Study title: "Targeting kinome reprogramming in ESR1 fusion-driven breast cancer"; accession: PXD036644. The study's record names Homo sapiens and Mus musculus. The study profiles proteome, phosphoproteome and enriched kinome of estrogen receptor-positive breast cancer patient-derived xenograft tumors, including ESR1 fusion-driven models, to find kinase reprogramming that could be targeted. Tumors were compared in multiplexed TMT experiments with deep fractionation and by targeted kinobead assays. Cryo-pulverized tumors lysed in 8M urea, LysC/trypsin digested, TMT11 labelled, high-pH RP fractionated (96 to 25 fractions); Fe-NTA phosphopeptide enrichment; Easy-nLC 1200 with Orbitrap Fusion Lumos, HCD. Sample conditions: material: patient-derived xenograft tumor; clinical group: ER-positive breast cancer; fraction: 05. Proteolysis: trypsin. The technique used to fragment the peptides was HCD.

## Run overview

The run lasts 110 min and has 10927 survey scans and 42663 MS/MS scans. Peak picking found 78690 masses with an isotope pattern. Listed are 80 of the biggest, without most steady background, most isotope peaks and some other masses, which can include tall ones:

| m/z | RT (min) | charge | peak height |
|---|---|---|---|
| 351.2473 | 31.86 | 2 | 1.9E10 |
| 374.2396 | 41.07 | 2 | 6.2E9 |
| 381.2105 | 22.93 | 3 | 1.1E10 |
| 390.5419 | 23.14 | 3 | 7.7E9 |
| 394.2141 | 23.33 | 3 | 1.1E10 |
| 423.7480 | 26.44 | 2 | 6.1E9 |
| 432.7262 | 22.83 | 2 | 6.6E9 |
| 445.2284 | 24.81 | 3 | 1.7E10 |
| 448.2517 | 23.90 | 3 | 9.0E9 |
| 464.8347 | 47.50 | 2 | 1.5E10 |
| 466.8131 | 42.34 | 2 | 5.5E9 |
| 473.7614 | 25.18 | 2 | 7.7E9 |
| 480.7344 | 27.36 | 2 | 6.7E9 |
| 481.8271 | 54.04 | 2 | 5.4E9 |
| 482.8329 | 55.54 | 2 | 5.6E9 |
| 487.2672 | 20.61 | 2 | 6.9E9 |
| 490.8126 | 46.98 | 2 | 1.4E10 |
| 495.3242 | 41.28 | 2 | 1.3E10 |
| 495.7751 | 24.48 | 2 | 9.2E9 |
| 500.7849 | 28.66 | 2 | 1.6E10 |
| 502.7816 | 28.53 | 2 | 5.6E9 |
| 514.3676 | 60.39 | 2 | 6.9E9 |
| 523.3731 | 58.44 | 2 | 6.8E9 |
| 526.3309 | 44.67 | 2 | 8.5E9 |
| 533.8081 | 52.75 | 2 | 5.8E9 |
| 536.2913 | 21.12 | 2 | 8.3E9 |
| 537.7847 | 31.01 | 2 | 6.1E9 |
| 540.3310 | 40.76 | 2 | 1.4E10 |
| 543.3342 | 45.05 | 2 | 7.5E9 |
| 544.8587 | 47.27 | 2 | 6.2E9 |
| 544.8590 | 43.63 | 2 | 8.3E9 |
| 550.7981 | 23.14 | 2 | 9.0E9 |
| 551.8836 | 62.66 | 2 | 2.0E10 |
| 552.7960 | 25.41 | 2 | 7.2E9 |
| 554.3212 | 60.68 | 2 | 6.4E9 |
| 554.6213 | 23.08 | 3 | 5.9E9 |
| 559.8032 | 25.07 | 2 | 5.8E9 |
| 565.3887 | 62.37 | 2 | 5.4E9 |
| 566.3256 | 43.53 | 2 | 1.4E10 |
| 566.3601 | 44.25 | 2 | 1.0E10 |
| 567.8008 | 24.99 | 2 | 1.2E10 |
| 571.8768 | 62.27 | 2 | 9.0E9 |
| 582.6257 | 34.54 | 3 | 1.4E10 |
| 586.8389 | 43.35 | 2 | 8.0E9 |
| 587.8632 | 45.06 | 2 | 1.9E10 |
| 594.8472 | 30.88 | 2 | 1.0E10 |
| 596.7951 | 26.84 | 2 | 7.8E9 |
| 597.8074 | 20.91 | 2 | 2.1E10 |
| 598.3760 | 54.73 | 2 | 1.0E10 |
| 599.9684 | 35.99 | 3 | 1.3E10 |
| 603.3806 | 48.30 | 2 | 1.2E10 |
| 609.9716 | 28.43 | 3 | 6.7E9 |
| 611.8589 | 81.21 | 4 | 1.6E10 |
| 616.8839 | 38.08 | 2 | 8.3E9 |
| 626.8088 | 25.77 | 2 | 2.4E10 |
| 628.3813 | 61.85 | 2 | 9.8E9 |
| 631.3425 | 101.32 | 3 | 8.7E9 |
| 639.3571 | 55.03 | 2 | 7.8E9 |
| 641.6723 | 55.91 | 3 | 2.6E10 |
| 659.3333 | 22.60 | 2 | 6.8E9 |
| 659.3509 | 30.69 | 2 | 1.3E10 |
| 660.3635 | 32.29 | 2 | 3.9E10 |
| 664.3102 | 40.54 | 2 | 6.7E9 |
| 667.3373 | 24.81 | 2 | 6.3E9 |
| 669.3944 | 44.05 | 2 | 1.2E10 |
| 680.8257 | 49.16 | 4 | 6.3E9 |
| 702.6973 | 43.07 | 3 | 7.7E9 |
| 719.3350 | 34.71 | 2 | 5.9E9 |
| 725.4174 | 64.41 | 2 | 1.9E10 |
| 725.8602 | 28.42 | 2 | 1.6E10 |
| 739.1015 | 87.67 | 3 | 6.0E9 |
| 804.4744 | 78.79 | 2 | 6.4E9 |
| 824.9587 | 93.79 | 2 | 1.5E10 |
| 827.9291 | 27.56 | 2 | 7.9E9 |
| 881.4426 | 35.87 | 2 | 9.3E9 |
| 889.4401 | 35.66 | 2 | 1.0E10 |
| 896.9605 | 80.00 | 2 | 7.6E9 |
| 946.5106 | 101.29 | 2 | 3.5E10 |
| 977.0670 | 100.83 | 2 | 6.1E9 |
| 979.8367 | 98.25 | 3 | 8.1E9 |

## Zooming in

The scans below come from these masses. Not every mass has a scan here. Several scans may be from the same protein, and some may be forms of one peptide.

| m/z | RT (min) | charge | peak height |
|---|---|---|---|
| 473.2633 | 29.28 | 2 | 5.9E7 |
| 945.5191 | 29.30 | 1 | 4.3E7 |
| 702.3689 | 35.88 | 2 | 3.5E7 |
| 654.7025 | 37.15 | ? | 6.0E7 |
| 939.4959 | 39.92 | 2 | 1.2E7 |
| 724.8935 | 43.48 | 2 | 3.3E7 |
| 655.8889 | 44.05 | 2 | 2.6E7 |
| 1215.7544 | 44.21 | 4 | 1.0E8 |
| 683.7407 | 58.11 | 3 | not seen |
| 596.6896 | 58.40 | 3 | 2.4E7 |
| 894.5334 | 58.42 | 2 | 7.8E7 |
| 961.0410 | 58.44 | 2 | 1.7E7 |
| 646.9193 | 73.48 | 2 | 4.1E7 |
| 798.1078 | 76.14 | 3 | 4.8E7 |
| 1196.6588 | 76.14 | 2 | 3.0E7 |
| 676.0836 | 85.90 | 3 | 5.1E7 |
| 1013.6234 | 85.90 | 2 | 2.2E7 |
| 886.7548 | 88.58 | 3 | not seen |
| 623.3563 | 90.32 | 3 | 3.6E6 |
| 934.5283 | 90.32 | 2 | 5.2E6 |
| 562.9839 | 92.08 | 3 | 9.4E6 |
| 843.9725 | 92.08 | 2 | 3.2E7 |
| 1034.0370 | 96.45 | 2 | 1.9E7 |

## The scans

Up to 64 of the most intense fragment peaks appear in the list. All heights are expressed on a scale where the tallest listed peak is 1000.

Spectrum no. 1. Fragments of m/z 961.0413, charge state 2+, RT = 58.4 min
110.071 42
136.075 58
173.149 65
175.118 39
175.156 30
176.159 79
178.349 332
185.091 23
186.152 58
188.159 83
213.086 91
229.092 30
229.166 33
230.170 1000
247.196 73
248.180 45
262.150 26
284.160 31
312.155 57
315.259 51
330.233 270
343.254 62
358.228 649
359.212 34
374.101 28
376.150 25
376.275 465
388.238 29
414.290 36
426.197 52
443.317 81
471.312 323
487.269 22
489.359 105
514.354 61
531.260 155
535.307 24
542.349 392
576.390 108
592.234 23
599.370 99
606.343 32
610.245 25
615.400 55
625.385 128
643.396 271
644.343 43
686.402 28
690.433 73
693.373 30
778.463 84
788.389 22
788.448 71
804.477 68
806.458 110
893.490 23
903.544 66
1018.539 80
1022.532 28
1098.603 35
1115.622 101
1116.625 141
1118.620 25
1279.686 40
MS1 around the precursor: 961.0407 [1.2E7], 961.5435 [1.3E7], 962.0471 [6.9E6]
Annotation:
136.075 immonium Y
185.091 int(PD-28)
213.086 int(PD)
229.092 int(NN)
230.170 tag ion
312.155 int(PDV)
330.233 a1
358.228 b1
376.150 int(YPD)
376.275 y1
426.197 int(PDVN)
443.317 a2
471.312 b2
489.359 y2
514.354 a3
542.349 b3
576.390 y3
615.400 a4
625.385 b4-18
643.396 b4
690.433 y4
778.463 a5
788.448 b5-18
804.477 y5
806.458 b5
903.544 y6
1018.539 b7
1098.603 y8-17
1115.622 y8
Peptide candidates:
#1 (tmt)-QLATYPDVNNSIK(tmt)	high

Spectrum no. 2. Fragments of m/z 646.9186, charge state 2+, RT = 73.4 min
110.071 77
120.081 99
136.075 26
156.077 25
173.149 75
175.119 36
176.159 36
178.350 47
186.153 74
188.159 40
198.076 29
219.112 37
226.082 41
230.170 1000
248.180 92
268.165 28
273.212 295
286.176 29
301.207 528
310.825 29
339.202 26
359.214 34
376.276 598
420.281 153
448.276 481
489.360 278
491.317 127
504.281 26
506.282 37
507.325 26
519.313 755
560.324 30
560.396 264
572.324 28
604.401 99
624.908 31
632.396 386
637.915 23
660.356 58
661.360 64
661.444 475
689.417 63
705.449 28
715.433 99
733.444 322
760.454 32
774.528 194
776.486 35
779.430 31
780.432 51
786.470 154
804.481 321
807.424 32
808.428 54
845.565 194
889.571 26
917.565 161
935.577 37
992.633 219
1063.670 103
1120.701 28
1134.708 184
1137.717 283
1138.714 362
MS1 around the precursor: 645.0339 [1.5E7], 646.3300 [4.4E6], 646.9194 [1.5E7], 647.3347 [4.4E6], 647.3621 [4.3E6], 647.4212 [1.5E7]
Annotation:
120.081 immonium F
219.112 int(FA)
230.170 tag ion
268.165 int(AIT-18)
273.212 a1
286.176 int(AIT)
301.207 b1
376.276 y1
420.281 a2
448.276 b2
489.360 y2
491.317 a3
519.313 b3
560.396 y3
604.401 a4
632.396 b4
637.915 precursor-18^2
661.444 y4
705.449 a5
715.433 b5-18
733.444 b5
774.528 y5
776.486 a6
786.470 b6-18
804.481 b6
845.565 y6
889.571 a7
917.565 b7
992.633 y7
Peptide candidates:
#1 (tmt)-AFAITAIK(tmt)	high

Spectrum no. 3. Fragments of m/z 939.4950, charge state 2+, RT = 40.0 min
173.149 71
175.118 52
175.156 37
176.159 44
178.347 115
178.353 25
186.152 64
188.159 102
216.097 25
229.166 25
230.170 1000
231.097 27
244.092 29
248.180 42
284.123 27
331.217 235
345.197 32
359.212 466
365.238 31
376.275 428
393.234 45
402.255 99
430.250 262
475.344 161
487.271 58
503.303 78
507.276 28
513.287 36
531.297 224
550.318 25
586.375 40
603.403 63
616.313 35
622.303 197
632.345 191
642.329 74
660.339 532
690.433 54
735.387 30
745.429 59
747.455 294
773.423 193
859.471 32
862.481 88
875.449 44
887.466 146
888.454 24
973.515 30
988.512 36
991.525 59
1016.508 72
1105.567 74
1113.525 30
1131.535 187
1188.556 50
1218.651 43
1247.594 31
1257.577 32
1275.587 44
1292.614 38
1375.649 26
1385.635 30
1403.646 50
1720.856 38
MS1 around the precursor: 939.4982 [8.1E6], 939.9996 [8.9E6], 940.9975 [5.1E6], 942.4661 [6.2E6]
Annotation:
216.097 int(SQ)
230.170 tag ion
231.097 int(TE)
244.092 int(NE)
331.217 a1
359.212 b1
376.275 y1
402.255 a2
430.250 b2
475.344 y2
503.303 a3
513.287 b3-18
531.297 b3
586.375 y3-17
603.403 y3
632.345 a4
642.329 b4-18
660.339 b4
690.433 y4
745.429 a5
747.455 y5
773.423 b5
859.471 a6
862.481 y6
887.466 b6
973.515 y7-18
988.512 a7
991.525 y7
1016.508 b7
1105.567 y8
1113.525 b8-18
1131.535 b8
1188.556 b9
1218.651 y9
1247.594 a10
1257.577 b10-18
1275.587 b10
1375.649 a11
1385.635 b11-18
1403.646 b11
Peptide candidates:
#1 (tmt)-EATELNEDGSQVK(tmt)	high

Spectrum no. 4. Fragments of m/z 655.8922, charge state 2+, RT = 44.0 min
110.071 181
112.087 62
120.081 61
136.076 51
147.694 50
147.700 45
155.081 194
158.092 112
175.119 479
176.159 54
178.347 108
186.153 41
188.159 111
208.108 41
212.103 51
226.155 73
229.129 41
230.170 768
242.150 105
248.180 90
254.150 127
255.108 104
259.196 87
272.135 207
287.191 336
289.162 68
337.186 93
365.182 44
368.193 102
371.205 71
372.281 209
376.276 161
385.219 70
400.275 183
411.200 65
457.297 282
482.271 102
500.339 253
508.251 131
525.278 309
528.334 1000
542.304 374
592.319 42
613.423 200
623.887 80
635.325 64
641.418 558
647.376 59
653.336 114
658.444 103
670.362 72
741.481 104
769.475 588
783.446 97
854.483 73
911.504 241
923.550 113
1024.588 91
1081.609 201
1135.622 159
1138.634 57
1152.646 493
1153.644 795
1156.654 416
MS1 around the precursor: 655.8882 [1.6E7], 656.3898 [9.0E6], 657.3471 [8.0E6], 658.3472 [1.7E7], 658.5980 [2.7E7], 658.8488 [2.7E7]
Annotation:
112.087 immonium R-17
155.081 int(PG)
158.092 y1-17
175.119 y1
230.170 tag ion
242.150 int(IQ)
254.150 int(PGV)
259.196 a1
272.135 y2-17
287.191 b1
289.162 y2
368.193 int(PGVN)
371.205 y3-17
372.281 a2
400.275 b2
457.297 b3
500.339 a4
525.278 y5-17
528.334 b4
542.304 y5
613.423 a5
641.418 b5
647.376 precursor-17^2
653.336 y6-17
670.362 y6
741.481 a6
769.475 b6
783.446 y7
854.483 y8
911.504 y9
923.550 b8
1024.588 y10
Peptide candidates:
#1 (tmt)-GLGAIQPGVNR	high

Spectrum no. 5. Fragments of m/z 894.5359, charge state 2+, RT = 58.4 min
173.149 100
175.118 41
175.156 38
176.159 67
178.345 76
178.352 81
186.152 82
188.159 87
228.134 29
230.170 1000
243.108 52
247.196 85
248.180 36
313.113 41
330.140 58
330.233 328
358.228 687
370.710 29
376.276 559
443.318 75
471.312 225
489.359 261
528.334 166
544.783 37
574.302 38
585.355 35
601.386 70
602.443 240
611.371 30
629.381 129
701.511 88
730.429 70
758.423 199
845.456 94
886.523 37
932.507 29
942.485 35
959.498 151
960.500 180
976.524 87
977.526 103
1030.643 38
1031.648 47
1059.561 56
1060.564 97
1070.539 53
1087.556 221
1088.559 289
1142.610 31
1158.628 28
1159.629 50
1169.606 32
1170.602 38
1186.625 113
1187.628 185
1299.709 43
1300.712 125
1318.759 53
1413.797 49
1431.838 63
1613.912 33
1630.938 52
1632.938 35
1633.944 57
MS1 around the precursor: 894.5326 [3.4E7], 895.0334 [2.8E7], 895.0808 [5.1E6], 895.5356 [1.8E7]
Annotation:
228.134 int(QV)
230.170 tag ion
243.108 int(NQ)
330.140 int(SNQ)
330.233 a1
358.228 b1
376.276 y1
443.318 a2
471.312 b2
489.359 y2
528.334 b3
601.386 a4
602.443 y3
611.371 b4-18
629.381 b4
701.511 y4
730.429 a5
758.423 b5
845.456 b6
959.498 b7
960.500 b7 iso1
1030.643 y7
1031.648 y7 iso1
1059.561 a8
1070.539 b8-17
1087.556 b8
1088.559 b8 iso1
1158.628 a9
1169.606 b9-17
1170.602 b9-17 iso1
1186.625 b9
1299.709 b10
Peptide candidates:
#1 (tmt)-QLGTESNQVLIK(tmt)	high

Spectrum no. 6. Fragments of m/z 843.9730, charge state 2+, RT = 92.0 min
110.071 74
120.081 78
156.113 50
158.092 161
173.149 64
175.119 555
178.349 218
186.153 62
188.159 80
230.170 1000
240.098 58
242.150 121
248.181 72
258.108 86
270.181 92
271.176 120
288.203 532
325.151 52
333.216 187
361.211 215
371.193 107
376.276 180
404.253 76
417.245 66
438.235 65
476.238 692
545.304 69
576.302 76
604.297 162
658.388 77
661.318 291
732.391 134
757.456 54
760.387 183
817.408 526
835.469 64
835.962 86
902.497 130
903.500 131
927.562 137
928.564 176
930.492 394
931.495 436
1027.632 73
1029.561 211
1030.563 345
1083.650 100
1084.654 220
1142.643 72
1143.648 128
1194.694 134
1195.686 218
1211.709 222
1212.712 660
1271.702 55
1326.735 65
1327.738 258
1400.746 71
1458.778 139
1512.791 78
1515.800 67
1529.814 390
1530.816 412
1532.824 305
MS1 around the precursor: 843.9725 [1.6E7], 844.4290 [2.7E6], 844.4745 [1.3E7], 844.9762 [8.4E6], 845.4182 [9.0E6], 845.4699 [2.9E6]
Annotation:
158.092 y1-17
175.119 y1
230.170 tag ion
240.098 int(QE-18)
242.150 int(LQ)
258.108 int(QE)
270.181 int(VGL)
271.176 y2-17
288.203 y2
333.216 a1
361.211 b1
371.193 int(LQE)
417.245 y3
476.238 b2
545.304 y4
576.302 a3
604.297 b3
658.388 y5
661.318 b4
732.391 a5
757.456 y6
760.387 b5
817.408 b6
835.469 precursor-17^2
902.497 a7
903.500 a7 iso1
927.562 y8
930.492 b7
931.495 b7 iso1
1029.561 b8
1083.650 y10
1142.643 b9
1194.694 y11-17
1211.709 y11
1326.735 y12
Peptide candidates:
#1 (tmt)-MDQGVGLVLQELR	high

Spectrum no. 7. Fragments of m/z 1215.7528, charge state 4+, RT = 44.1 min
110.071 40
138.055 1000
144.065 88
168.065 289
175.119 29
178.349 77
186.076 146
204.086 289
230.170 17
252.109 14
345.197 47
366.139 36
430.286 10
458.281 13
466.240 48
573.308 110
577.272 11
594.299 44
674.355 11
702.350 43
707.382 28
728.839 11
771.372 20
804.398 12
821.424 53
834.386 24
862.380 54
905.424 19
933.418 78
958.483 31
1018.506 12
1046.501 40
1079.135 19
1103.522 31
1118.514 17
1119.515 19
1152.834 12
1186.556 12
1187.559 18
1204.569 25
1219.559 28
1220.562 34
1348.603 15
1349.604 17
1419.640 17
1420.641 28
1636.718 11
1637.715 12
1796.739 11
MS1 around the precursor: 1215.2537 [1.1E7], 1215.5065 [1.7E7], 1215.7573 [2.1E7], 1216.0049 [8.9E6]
Annotation: no assignments
Peptide candidates: no reliable match

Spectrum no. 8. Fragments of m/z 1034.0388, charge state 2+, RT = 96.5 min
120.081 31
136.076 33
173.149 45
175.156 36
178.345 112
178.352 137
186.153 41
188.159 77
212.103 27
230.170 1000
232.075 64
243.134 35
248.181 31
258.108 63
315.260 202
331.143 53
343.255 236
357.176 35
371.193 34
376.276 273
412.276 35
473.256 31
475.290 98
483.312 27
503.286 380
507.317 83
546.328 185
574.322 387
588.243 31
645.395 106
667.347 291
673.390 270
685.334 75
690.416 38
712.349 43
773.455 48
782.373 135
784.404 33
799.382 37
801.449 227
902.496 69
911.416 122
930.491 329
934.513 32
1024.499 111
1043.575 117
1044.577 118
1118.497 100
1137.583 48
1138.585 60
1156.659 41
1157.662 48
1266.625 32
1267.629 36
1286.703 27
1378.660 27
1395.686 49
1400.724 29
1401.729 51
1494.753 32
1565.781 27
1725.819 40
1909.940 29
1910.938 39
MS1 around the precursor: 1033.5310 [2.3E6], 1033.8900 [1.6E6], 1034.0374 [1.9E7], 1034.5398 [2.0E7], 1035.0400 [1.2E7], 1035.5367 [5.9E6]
Annotation:
230.170 tag ion
232.075 int(C(cam)A)
243.134 int(EI)
258.108 int(QE)
315.260 a1
331.143 int(C(cam)AV)
343.255 b1
357.176 int(VQE)
371.193 int(QEI)
376.276 y1
475.290 a2
503.286 b2
507.317 y2
546.328 a3
574.322 b3
645.395 a4
667.347 y3
673.390 b4
773.455 a5
782.373 y4
801.449 b5
902.496 a6
911.416 y5
930.491 b6
1024.499 y6
1043.575 b7
1044.577 b7 iso1
1137.583 y7
1138.585 y7 iso1
1156.659 b8
1157.662 b8 iso1
1266.625 y8
1267.629 y8 iso1
1400.724 b10
Peptide candidates:
#1 (tmt)-IC(cam)AVQEIIEDC(cam)MK(tmt)	high

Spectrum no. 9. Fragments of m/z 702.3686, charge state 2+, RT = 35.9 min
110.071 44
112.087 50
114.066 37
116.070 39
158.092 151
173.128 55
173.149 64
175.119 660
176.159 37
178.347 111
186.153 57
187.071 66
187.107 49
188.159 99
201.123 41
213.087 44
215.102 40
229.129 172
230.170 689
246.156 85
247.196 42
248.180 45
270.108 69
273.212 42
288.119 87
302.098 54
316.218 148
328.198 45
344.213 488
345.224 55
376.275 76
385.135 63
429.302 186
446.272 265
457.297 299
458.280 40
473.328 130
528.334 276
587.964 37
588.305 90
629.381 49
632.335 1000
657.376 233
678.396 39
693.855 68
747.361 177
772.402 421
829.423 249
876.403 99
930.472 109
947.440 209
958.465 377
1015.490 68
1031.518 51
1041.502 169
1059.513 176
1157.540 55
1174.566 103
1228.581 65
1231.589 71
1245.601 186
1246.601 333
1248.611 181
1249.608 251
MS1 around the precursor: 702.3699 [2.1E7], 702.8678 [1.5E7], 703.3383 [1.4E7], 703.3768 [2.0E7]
Annotation:
112.087 immonium R-17
158.092 y1-17
173.128 int(TV-28)
175.119 y1
187.071 int(GE)
201.123 int(TV)
229.129 y2-17
230.170 tag ion
246.156 y2
270.108 int(GET-18)
288.119 int(GET)
302.098 int(EDG)
316.218 a1
328.198 y3-17
344.213 b1
345.224 y3
429.302 a2
446.272 y4
457.297 b2
528.334 b3
629.381 a4
632.335 y6
657.376 b4
693.855 precursor-17^2
747.361 y7
772.402 b5
829.423 b6
876.403 y8
930.472 a7
947.440 y9
958.465 b7
1031.518 a8
1041.502 b8-18
1059.513 b8
Peptide candidates:
#1 (tmt)-NLAEDGETVAR	high

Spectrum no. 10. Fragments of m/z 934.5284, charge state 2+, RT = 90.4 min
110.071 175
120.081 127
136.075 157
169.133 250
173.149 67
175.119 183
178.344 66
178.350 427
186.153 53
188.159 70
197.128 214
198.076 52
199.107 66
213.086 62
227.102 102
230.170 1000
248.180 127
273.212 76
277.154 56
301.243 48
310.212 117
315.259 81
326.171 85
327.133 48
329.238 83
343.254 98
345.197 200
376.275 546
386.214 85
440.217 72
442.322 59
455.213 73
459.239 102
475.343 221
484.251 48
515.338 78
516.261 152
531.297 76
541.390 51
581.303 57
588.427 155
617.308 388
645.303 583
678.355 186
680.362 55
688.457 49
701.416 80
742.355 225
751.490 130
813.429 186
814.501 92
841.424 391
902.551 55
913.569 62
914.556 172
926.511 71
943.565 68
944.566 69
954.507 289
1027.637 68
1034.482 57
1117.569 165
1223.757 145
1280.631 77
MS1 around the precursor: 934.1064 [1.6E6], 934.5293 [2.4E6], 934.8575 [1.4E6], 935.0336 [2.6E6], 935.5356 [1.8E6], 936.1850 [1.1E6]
Annotation:
136.075 immonium Y
230.170 tag ion
310.212 int(PVI)
326.171 int(EPV)
345.197 b1
376.275 y1
440.217 int(IYY)
459.239 b2
475.343 y2
516.261 b3
588.427 y3
617.308 a4
645.303 b4
742.355 b5
751.490 y4
813.429 a6
841.424 b6
914.556 y5
926.511 a7
954.507 b7
1027.637 y6
1117.569 b8
1223.757 y8
1280.631 b9
Peptide candidates:
#1 (tmt)-DNGEPVIYYLVK(tmt)	high

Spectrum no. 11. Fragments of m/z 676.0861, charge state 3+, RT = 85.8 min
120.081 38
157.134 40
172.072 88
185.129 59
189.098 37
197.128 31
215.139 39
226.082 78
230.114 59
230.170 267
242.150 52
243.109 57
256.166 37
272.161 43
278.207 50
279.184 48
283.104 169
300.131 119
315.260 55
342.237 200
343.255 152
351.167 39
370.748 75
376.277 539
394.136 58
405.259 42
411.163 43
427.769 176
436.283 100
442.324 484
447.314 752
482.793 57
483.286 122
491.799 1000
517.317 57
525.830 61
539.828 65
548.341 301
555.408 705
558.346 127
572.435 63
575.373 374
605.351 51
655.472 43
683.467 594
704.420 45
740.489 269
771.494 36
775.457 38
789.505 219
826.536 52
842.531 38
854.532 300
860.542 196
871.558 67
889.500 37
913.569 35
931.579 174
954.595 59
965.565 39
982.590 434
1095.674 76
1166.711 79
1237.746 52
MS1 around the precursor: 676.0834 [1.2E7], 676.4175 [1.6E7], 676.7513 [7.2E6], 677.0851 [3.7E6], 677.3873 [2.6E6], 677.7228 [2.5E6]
Annotation:
157.134 int(LA-28)
172.072 int(GN)
185.129 int(LA)
197.128 int(LT-18)
215.139 int(LT)
230.114 int(TQ)
230.170 tag ion
242.150 int(LQ)
243.109 int(NQ)
256.166 int(LAA)
300.131 int(QGN)
315.260 a1
343.255 b1
376.277 y1
442.324 b2
447.314 y2
555.408 b3
558.346 y3-17
575.373 y3
655.472 a4
683.467 b4
740.489 b5
771.494 y5-18
789.505 y5
826.536 a6
842.531 y6-18
854.532 b6
860.542 y6
913.569 y7-18
931.579 y7
954.595 a7
965.565 b7-17
982.590 b7
1095.674 b8
1166.711 b9
1237.746 b10
Peptide candidates:
#1 (tmt)-IVLQGNQLAALTQAK(tmt)	high

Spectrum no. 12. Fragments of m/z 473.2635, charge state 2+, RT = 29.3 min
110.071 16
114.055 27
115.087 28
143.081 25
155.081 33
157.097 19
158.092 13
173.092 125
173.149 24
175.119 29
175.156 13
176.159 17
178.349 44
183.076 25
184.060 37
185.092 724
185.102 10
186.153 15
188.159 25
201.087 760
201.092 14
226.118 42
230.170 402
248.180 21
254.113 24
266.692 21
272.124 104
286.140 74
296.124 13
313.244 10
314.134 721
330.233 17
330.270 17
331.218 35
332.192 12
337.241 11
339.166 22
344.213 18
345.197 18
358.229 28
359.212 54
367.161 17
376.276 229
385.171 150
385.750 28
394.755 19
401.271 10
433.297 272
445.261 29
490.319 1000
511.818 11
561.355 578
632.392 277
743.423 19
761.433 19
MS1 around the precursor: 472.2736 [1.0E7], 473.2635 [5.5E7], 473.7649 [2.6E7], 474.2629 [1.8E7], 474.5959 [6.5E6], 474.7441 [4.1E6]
Annotation:
114.055 b1
115.087 int(AA-28)
143.081 int(AA)
157.097 a2
173.092 int(AE-28)
183.076 int(AE-18)
185.092 b2
201.087 int(AE)
230.170 tag ion
254.113 int(AEA-18)
272.124 int(AEA)
286.140 a3
296.124 b3-18
314.134 b3
367.161 b4-18
376.276 y1
385.171 b4
433.297 y2
490.319 y3
561.355 y4
632.392 y5
743.423 y6-18
761.433 y6
Peptide candidates:
#1 (ac)-AAEAAGGK(tmt)	high

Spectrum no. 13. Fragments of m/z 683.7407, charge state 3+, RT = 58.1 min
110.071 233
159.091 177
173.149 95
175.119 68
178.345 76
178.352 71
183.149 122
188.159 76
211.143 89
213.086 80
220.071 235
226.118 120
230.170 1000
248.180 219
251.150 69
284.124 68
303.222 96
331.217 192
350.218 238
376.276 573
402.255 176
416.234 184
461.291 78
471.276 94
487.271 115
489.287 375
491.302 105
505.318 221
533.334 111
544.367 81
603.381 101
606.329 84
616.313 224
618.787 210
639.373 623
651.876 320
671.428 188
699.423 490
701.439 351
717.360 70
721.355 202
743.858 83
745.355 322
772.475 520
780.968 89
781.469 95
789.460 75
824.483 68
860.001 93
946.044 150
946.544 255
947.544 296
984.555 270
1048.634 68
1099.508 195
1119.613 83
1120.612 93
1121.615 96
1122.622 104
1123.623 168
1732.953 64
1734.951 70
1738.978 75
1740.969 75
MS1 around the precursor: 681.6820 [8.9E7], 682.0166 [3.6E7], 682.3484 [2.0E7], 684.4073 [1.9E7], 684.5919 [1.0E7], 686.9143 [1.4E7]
Annotation:
230.170 tag ion
284.124 int(PDA)
303.222 a1
331.217 b1
376.276 y1
402.255 b2
461.291 a3
471.276 b3-18
489.287 b3
505.318 y2
533.334 b8^2
639.373 b10^2
671.428 a5
699.423 b5
701.439 y4
772.475 y5
780.968 y12^2
781.469 y12^2 iso1
824.483 y13^2
860.001 y14^2
984.555 y7
1048.634 b8-17
1123.623 y8-17
Peptide candidates:
#1 (tmt)-TASPLPLRPDAPVEK(tmt)	high

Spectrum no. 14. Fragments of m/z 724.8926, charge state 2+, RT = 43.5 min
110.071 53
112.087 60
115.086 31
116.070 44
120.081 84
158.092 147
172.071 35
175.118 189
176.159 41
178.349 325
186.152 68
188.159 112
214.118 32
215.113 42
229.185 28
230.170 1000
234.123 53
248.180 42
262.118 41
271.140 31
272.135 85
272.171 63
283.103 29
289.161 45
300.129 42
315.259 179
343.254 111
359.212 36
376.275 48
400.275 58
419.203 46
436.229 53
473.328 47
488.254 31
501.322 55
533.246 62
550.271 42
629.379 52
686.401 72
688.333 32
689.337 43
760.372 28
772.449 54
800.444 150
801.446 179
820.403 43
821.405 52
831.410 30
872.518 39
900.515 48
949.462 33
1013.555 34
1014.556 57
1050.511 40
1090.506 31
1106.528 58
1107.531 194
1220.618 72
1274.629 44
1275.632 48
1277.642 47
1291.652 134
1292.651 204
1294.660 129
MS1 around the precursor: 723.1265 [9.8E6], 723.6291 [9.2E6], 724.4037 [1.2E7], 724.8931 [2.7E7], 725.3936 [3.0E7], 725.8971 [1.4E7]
Annotation:
112.087 immonium R-17
120.081 immonium F
158.092 y1-17
175.118 y1
215.113 y2-17
230.170 tag ion
262.118 int(FGG)
271.140 int(GNV)
272.135 y3-17
289.161 y3
300.129 int(QGN)
315.259 a1
343.254 b1
400.275 b2
419.203 y4-17
436.229 y4
473.328 a3
501.322 b3
533.246 y5-17
550.271 y5
629.379 b4
686.401 b5
772.449 a6
800.444 b6
820.403 y8
1013.555 b8
1106.528 y11
Peptide candidates:
#1 (tmt)-IGTQGNVNFGGR	high

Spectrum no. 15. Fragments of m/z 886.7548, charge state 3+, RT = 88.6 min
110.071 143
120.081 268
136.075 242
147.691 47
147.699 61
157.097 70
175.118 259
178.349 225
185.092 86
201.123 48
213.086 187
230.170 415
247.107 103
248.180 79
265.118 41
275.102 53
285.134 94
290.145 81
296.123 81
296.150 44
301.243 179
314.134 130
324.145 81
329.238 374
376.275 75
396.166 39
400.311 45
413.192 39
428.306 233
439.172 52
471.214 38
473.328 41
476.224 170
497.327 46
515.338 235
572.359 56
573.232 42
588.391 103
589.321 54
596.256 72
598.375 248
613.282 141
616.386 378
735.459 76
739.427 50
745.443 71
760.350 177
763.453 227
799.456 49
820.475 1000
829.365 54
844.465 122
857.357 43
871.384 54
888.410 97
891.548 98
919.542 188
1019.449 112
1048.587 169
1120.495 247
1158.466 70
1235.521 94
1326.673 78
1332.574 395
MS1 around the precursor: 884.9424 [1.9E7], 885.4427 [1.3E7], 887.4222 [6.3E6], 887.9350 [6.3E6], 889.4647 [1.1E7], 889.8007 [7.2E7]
Annotation:
110.071 immonium H
120.081 immonium F
136.075 immonium Y
157.097 int(GV)
175.118 y1
185.092 int(DP-28)
213.086 int(DP)
230.170 tag ion
285.134 int(FH)
290.145 y2
296.123 int(PDT-18)
296.150 int(HW-28)
301.243 a1
314.134 int(PDT)
324.145 int(HW)
329.238 b1
400.311 a2
413.192 int(QFH)
428.306 b2
439.172 int(HWD)
471.214 int(FHW)
476.224 y3
497.327 b3-18
515.338 b3
573.232 int(PDTMQ)
588.391 a4
596.256 y4-17
598.375 b4-18
613.282 y4
616.386 b4
735.459 a5
745.443 b5-18
760.350 y5
763.453 b5
820.475 b6
871.384 y6-17
888.410 y6
891.548 a7
919.542 b7
1019.449 y7
1048.587 b8
1120.495 y8
1235.521 y9
1326.673 b10
1332.574 y10
Peptide candidates:
#1 (tmt)-VVSTFGVEYDPDTMQFHWDR	high

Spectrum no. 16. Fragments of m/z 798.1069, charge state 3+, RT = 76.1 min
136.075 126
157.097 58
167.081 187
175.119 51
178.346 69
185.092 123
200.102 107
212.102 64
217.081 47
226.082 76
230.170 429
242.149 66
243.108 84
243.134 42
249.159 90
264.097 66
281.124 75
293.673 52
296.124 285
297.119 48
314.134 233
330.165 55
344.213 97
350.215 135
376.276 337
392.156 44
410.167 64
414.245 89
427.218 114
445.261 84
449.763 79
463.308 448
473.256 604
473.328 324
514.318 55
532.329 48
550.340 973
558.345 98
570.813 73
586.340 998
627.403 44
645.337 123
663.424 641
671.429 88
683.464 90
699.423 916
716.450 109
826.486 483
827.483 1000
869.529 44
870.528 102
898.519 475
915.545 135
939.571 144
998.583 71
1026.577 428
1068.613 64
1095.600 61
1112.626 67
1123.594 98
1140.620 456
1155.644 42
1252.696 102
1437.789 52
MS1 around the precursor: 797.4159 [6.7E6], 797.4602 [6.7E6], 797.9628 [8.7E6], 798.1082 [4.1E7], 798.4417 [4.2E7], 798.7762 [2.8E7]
Annotation:
136.075 immonium Y
157.097 int(PS-28)
167.081 int(PS-18)
185.092 int(PS)
200.102 int(QA)
212.102 int(NP)
217.081 int(SE)
230.170 tag ion
242.149 int(LQ)
243.108 int(QN)
243.134 int(EL)
296.124 int(PSE-18)
314.134 int(PSE)
330.165 int(SEL)
344.213 b1
376.276 y1
427.218 int(PSEL)
445.261 a2
463.308 y2
473.256 b2
532.329 y3-18
550.340 y3
558.345 a3
586.340 b3
663.424 y4
671.429 a4
699.423 b4
826.486 y5
827.483 b5
870.528 a6
898.519 b6
939.571 y6
998.583 a7
1026.577 b7
1068.613 y7
1112.626 a8
1123.594 b8-17
1140.620 b8
1155.644 y8
1252.696 y9
Peptide candidates:
#1 (tmt)-NELLQAQNPSELYLSSK(tmt)	high

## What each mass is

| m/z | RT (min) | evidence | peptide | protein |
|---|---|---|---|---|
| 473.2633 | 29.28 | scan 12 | (ac)-AAEAAGGK(tmt) | EXOC4 |
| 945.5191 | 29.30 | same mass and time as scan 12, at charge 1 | (ac)-AAEAAGGK(tmt) | EXOC4 |
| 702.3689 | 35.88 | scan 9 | (tmt)-NLAEDGETVAR | RCCD1 |
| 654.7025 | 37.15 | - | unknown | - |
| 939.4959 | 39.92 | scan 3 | (tmt)-EATELNEDGSQVK(tmt) | RCCD1 |
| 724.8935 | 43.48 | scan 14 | (tmt)-IGTQGNVNFGGR | SYK |
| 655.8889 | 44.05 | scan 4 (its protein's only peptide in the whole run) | (tmt)-GLGAIQPGVNR | DACH1 (or a close relative) (rests on one peptide) |
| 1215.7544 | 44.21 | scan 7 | unknown | - |
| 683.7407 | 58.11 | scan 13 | (tmt)-TASPLPLRPDAPVEK(tmt) | CHD8 |
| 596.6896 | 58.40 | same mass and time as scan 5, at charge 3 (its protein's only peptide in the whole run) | (tmt)-QLGTESNQVLIK(tmt) | FBXW9 (rests on one peptide) |
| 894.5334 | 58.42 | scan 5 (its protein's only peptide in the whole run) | (tmt)-QLGTESNQVLIK(tmt) | FBXW9 (rests on one peptide) |
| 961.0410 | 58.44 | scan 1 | (tmt)-QLATYPDVNNSIK(tmt) | VPS26A |
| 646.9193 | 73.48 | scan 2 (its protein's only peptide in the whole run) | (tmt)-AFAITAIK(tmt) | RPS18 (rests on one peptide) |
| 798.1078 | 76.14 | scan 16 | (tmt)-NELLQAQNPSELYLSSK(tmt) | BAG5 |
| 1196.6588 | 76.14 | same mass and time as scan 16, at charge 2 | (tmt)-NELLQAQNPSELYLSSK(tmt) | BAG5 |
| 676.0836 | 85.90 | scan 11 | (tmt)-IVLQGNQLAALTQAK(tmt) | CHD8 |
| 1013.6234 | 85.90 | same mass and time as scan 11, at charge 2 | (tmt)-IVLQGNQLAALTQAK(tmt) | CHD8 |
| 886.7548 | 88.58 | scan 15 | (tmt)-VVSTFGVEYDPDTMQFHWDR | CHD8 |
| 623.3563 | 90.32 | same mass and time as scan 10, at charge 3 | (tmt)-DNGEPVIYYLVK(tmt) | CHD8 |
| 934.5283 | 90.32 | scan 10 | (tmt)-DNGEPVIYYLVK(tmt) | CHD8 |
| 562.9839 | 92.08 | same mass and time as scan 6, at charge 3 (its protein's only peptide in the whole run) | (tmt)-MDQGVGLVLQELR | SGSH (rests on one peptide) |
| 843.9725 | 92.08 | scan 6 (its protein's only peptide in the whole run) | (tmt)-MDQGVGLVLQELR | SGSH (rests on one peptide) |
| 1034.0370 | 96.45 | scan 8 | (tmt)-IC(cam)AVQEIIEDC(cam)MK(tmt) | BAG5 |

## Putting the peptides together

- Scans 3 and 9: 2 peptides of RCC1 domain-containing protein 1 (RCCD1, A6NED2). These scans cover residues 248-271 of its 376 residues.
- Scans 8 and 16: 2 peptides of BAG family molecular chaperone regulator 5 (BAG5, Q9UL15). These scans cover residues 156-168 and 291-307 of its 447 residues.
- Scans 10, 11, 13 and 15: 4 peptides of Chromodomain-helicase-DNA-binding protein 8 (CHD8, Q9HCK8). These scans cover residues 314-328, 739-750, 1809-1828 and 1993-2007 of its 2581 residues.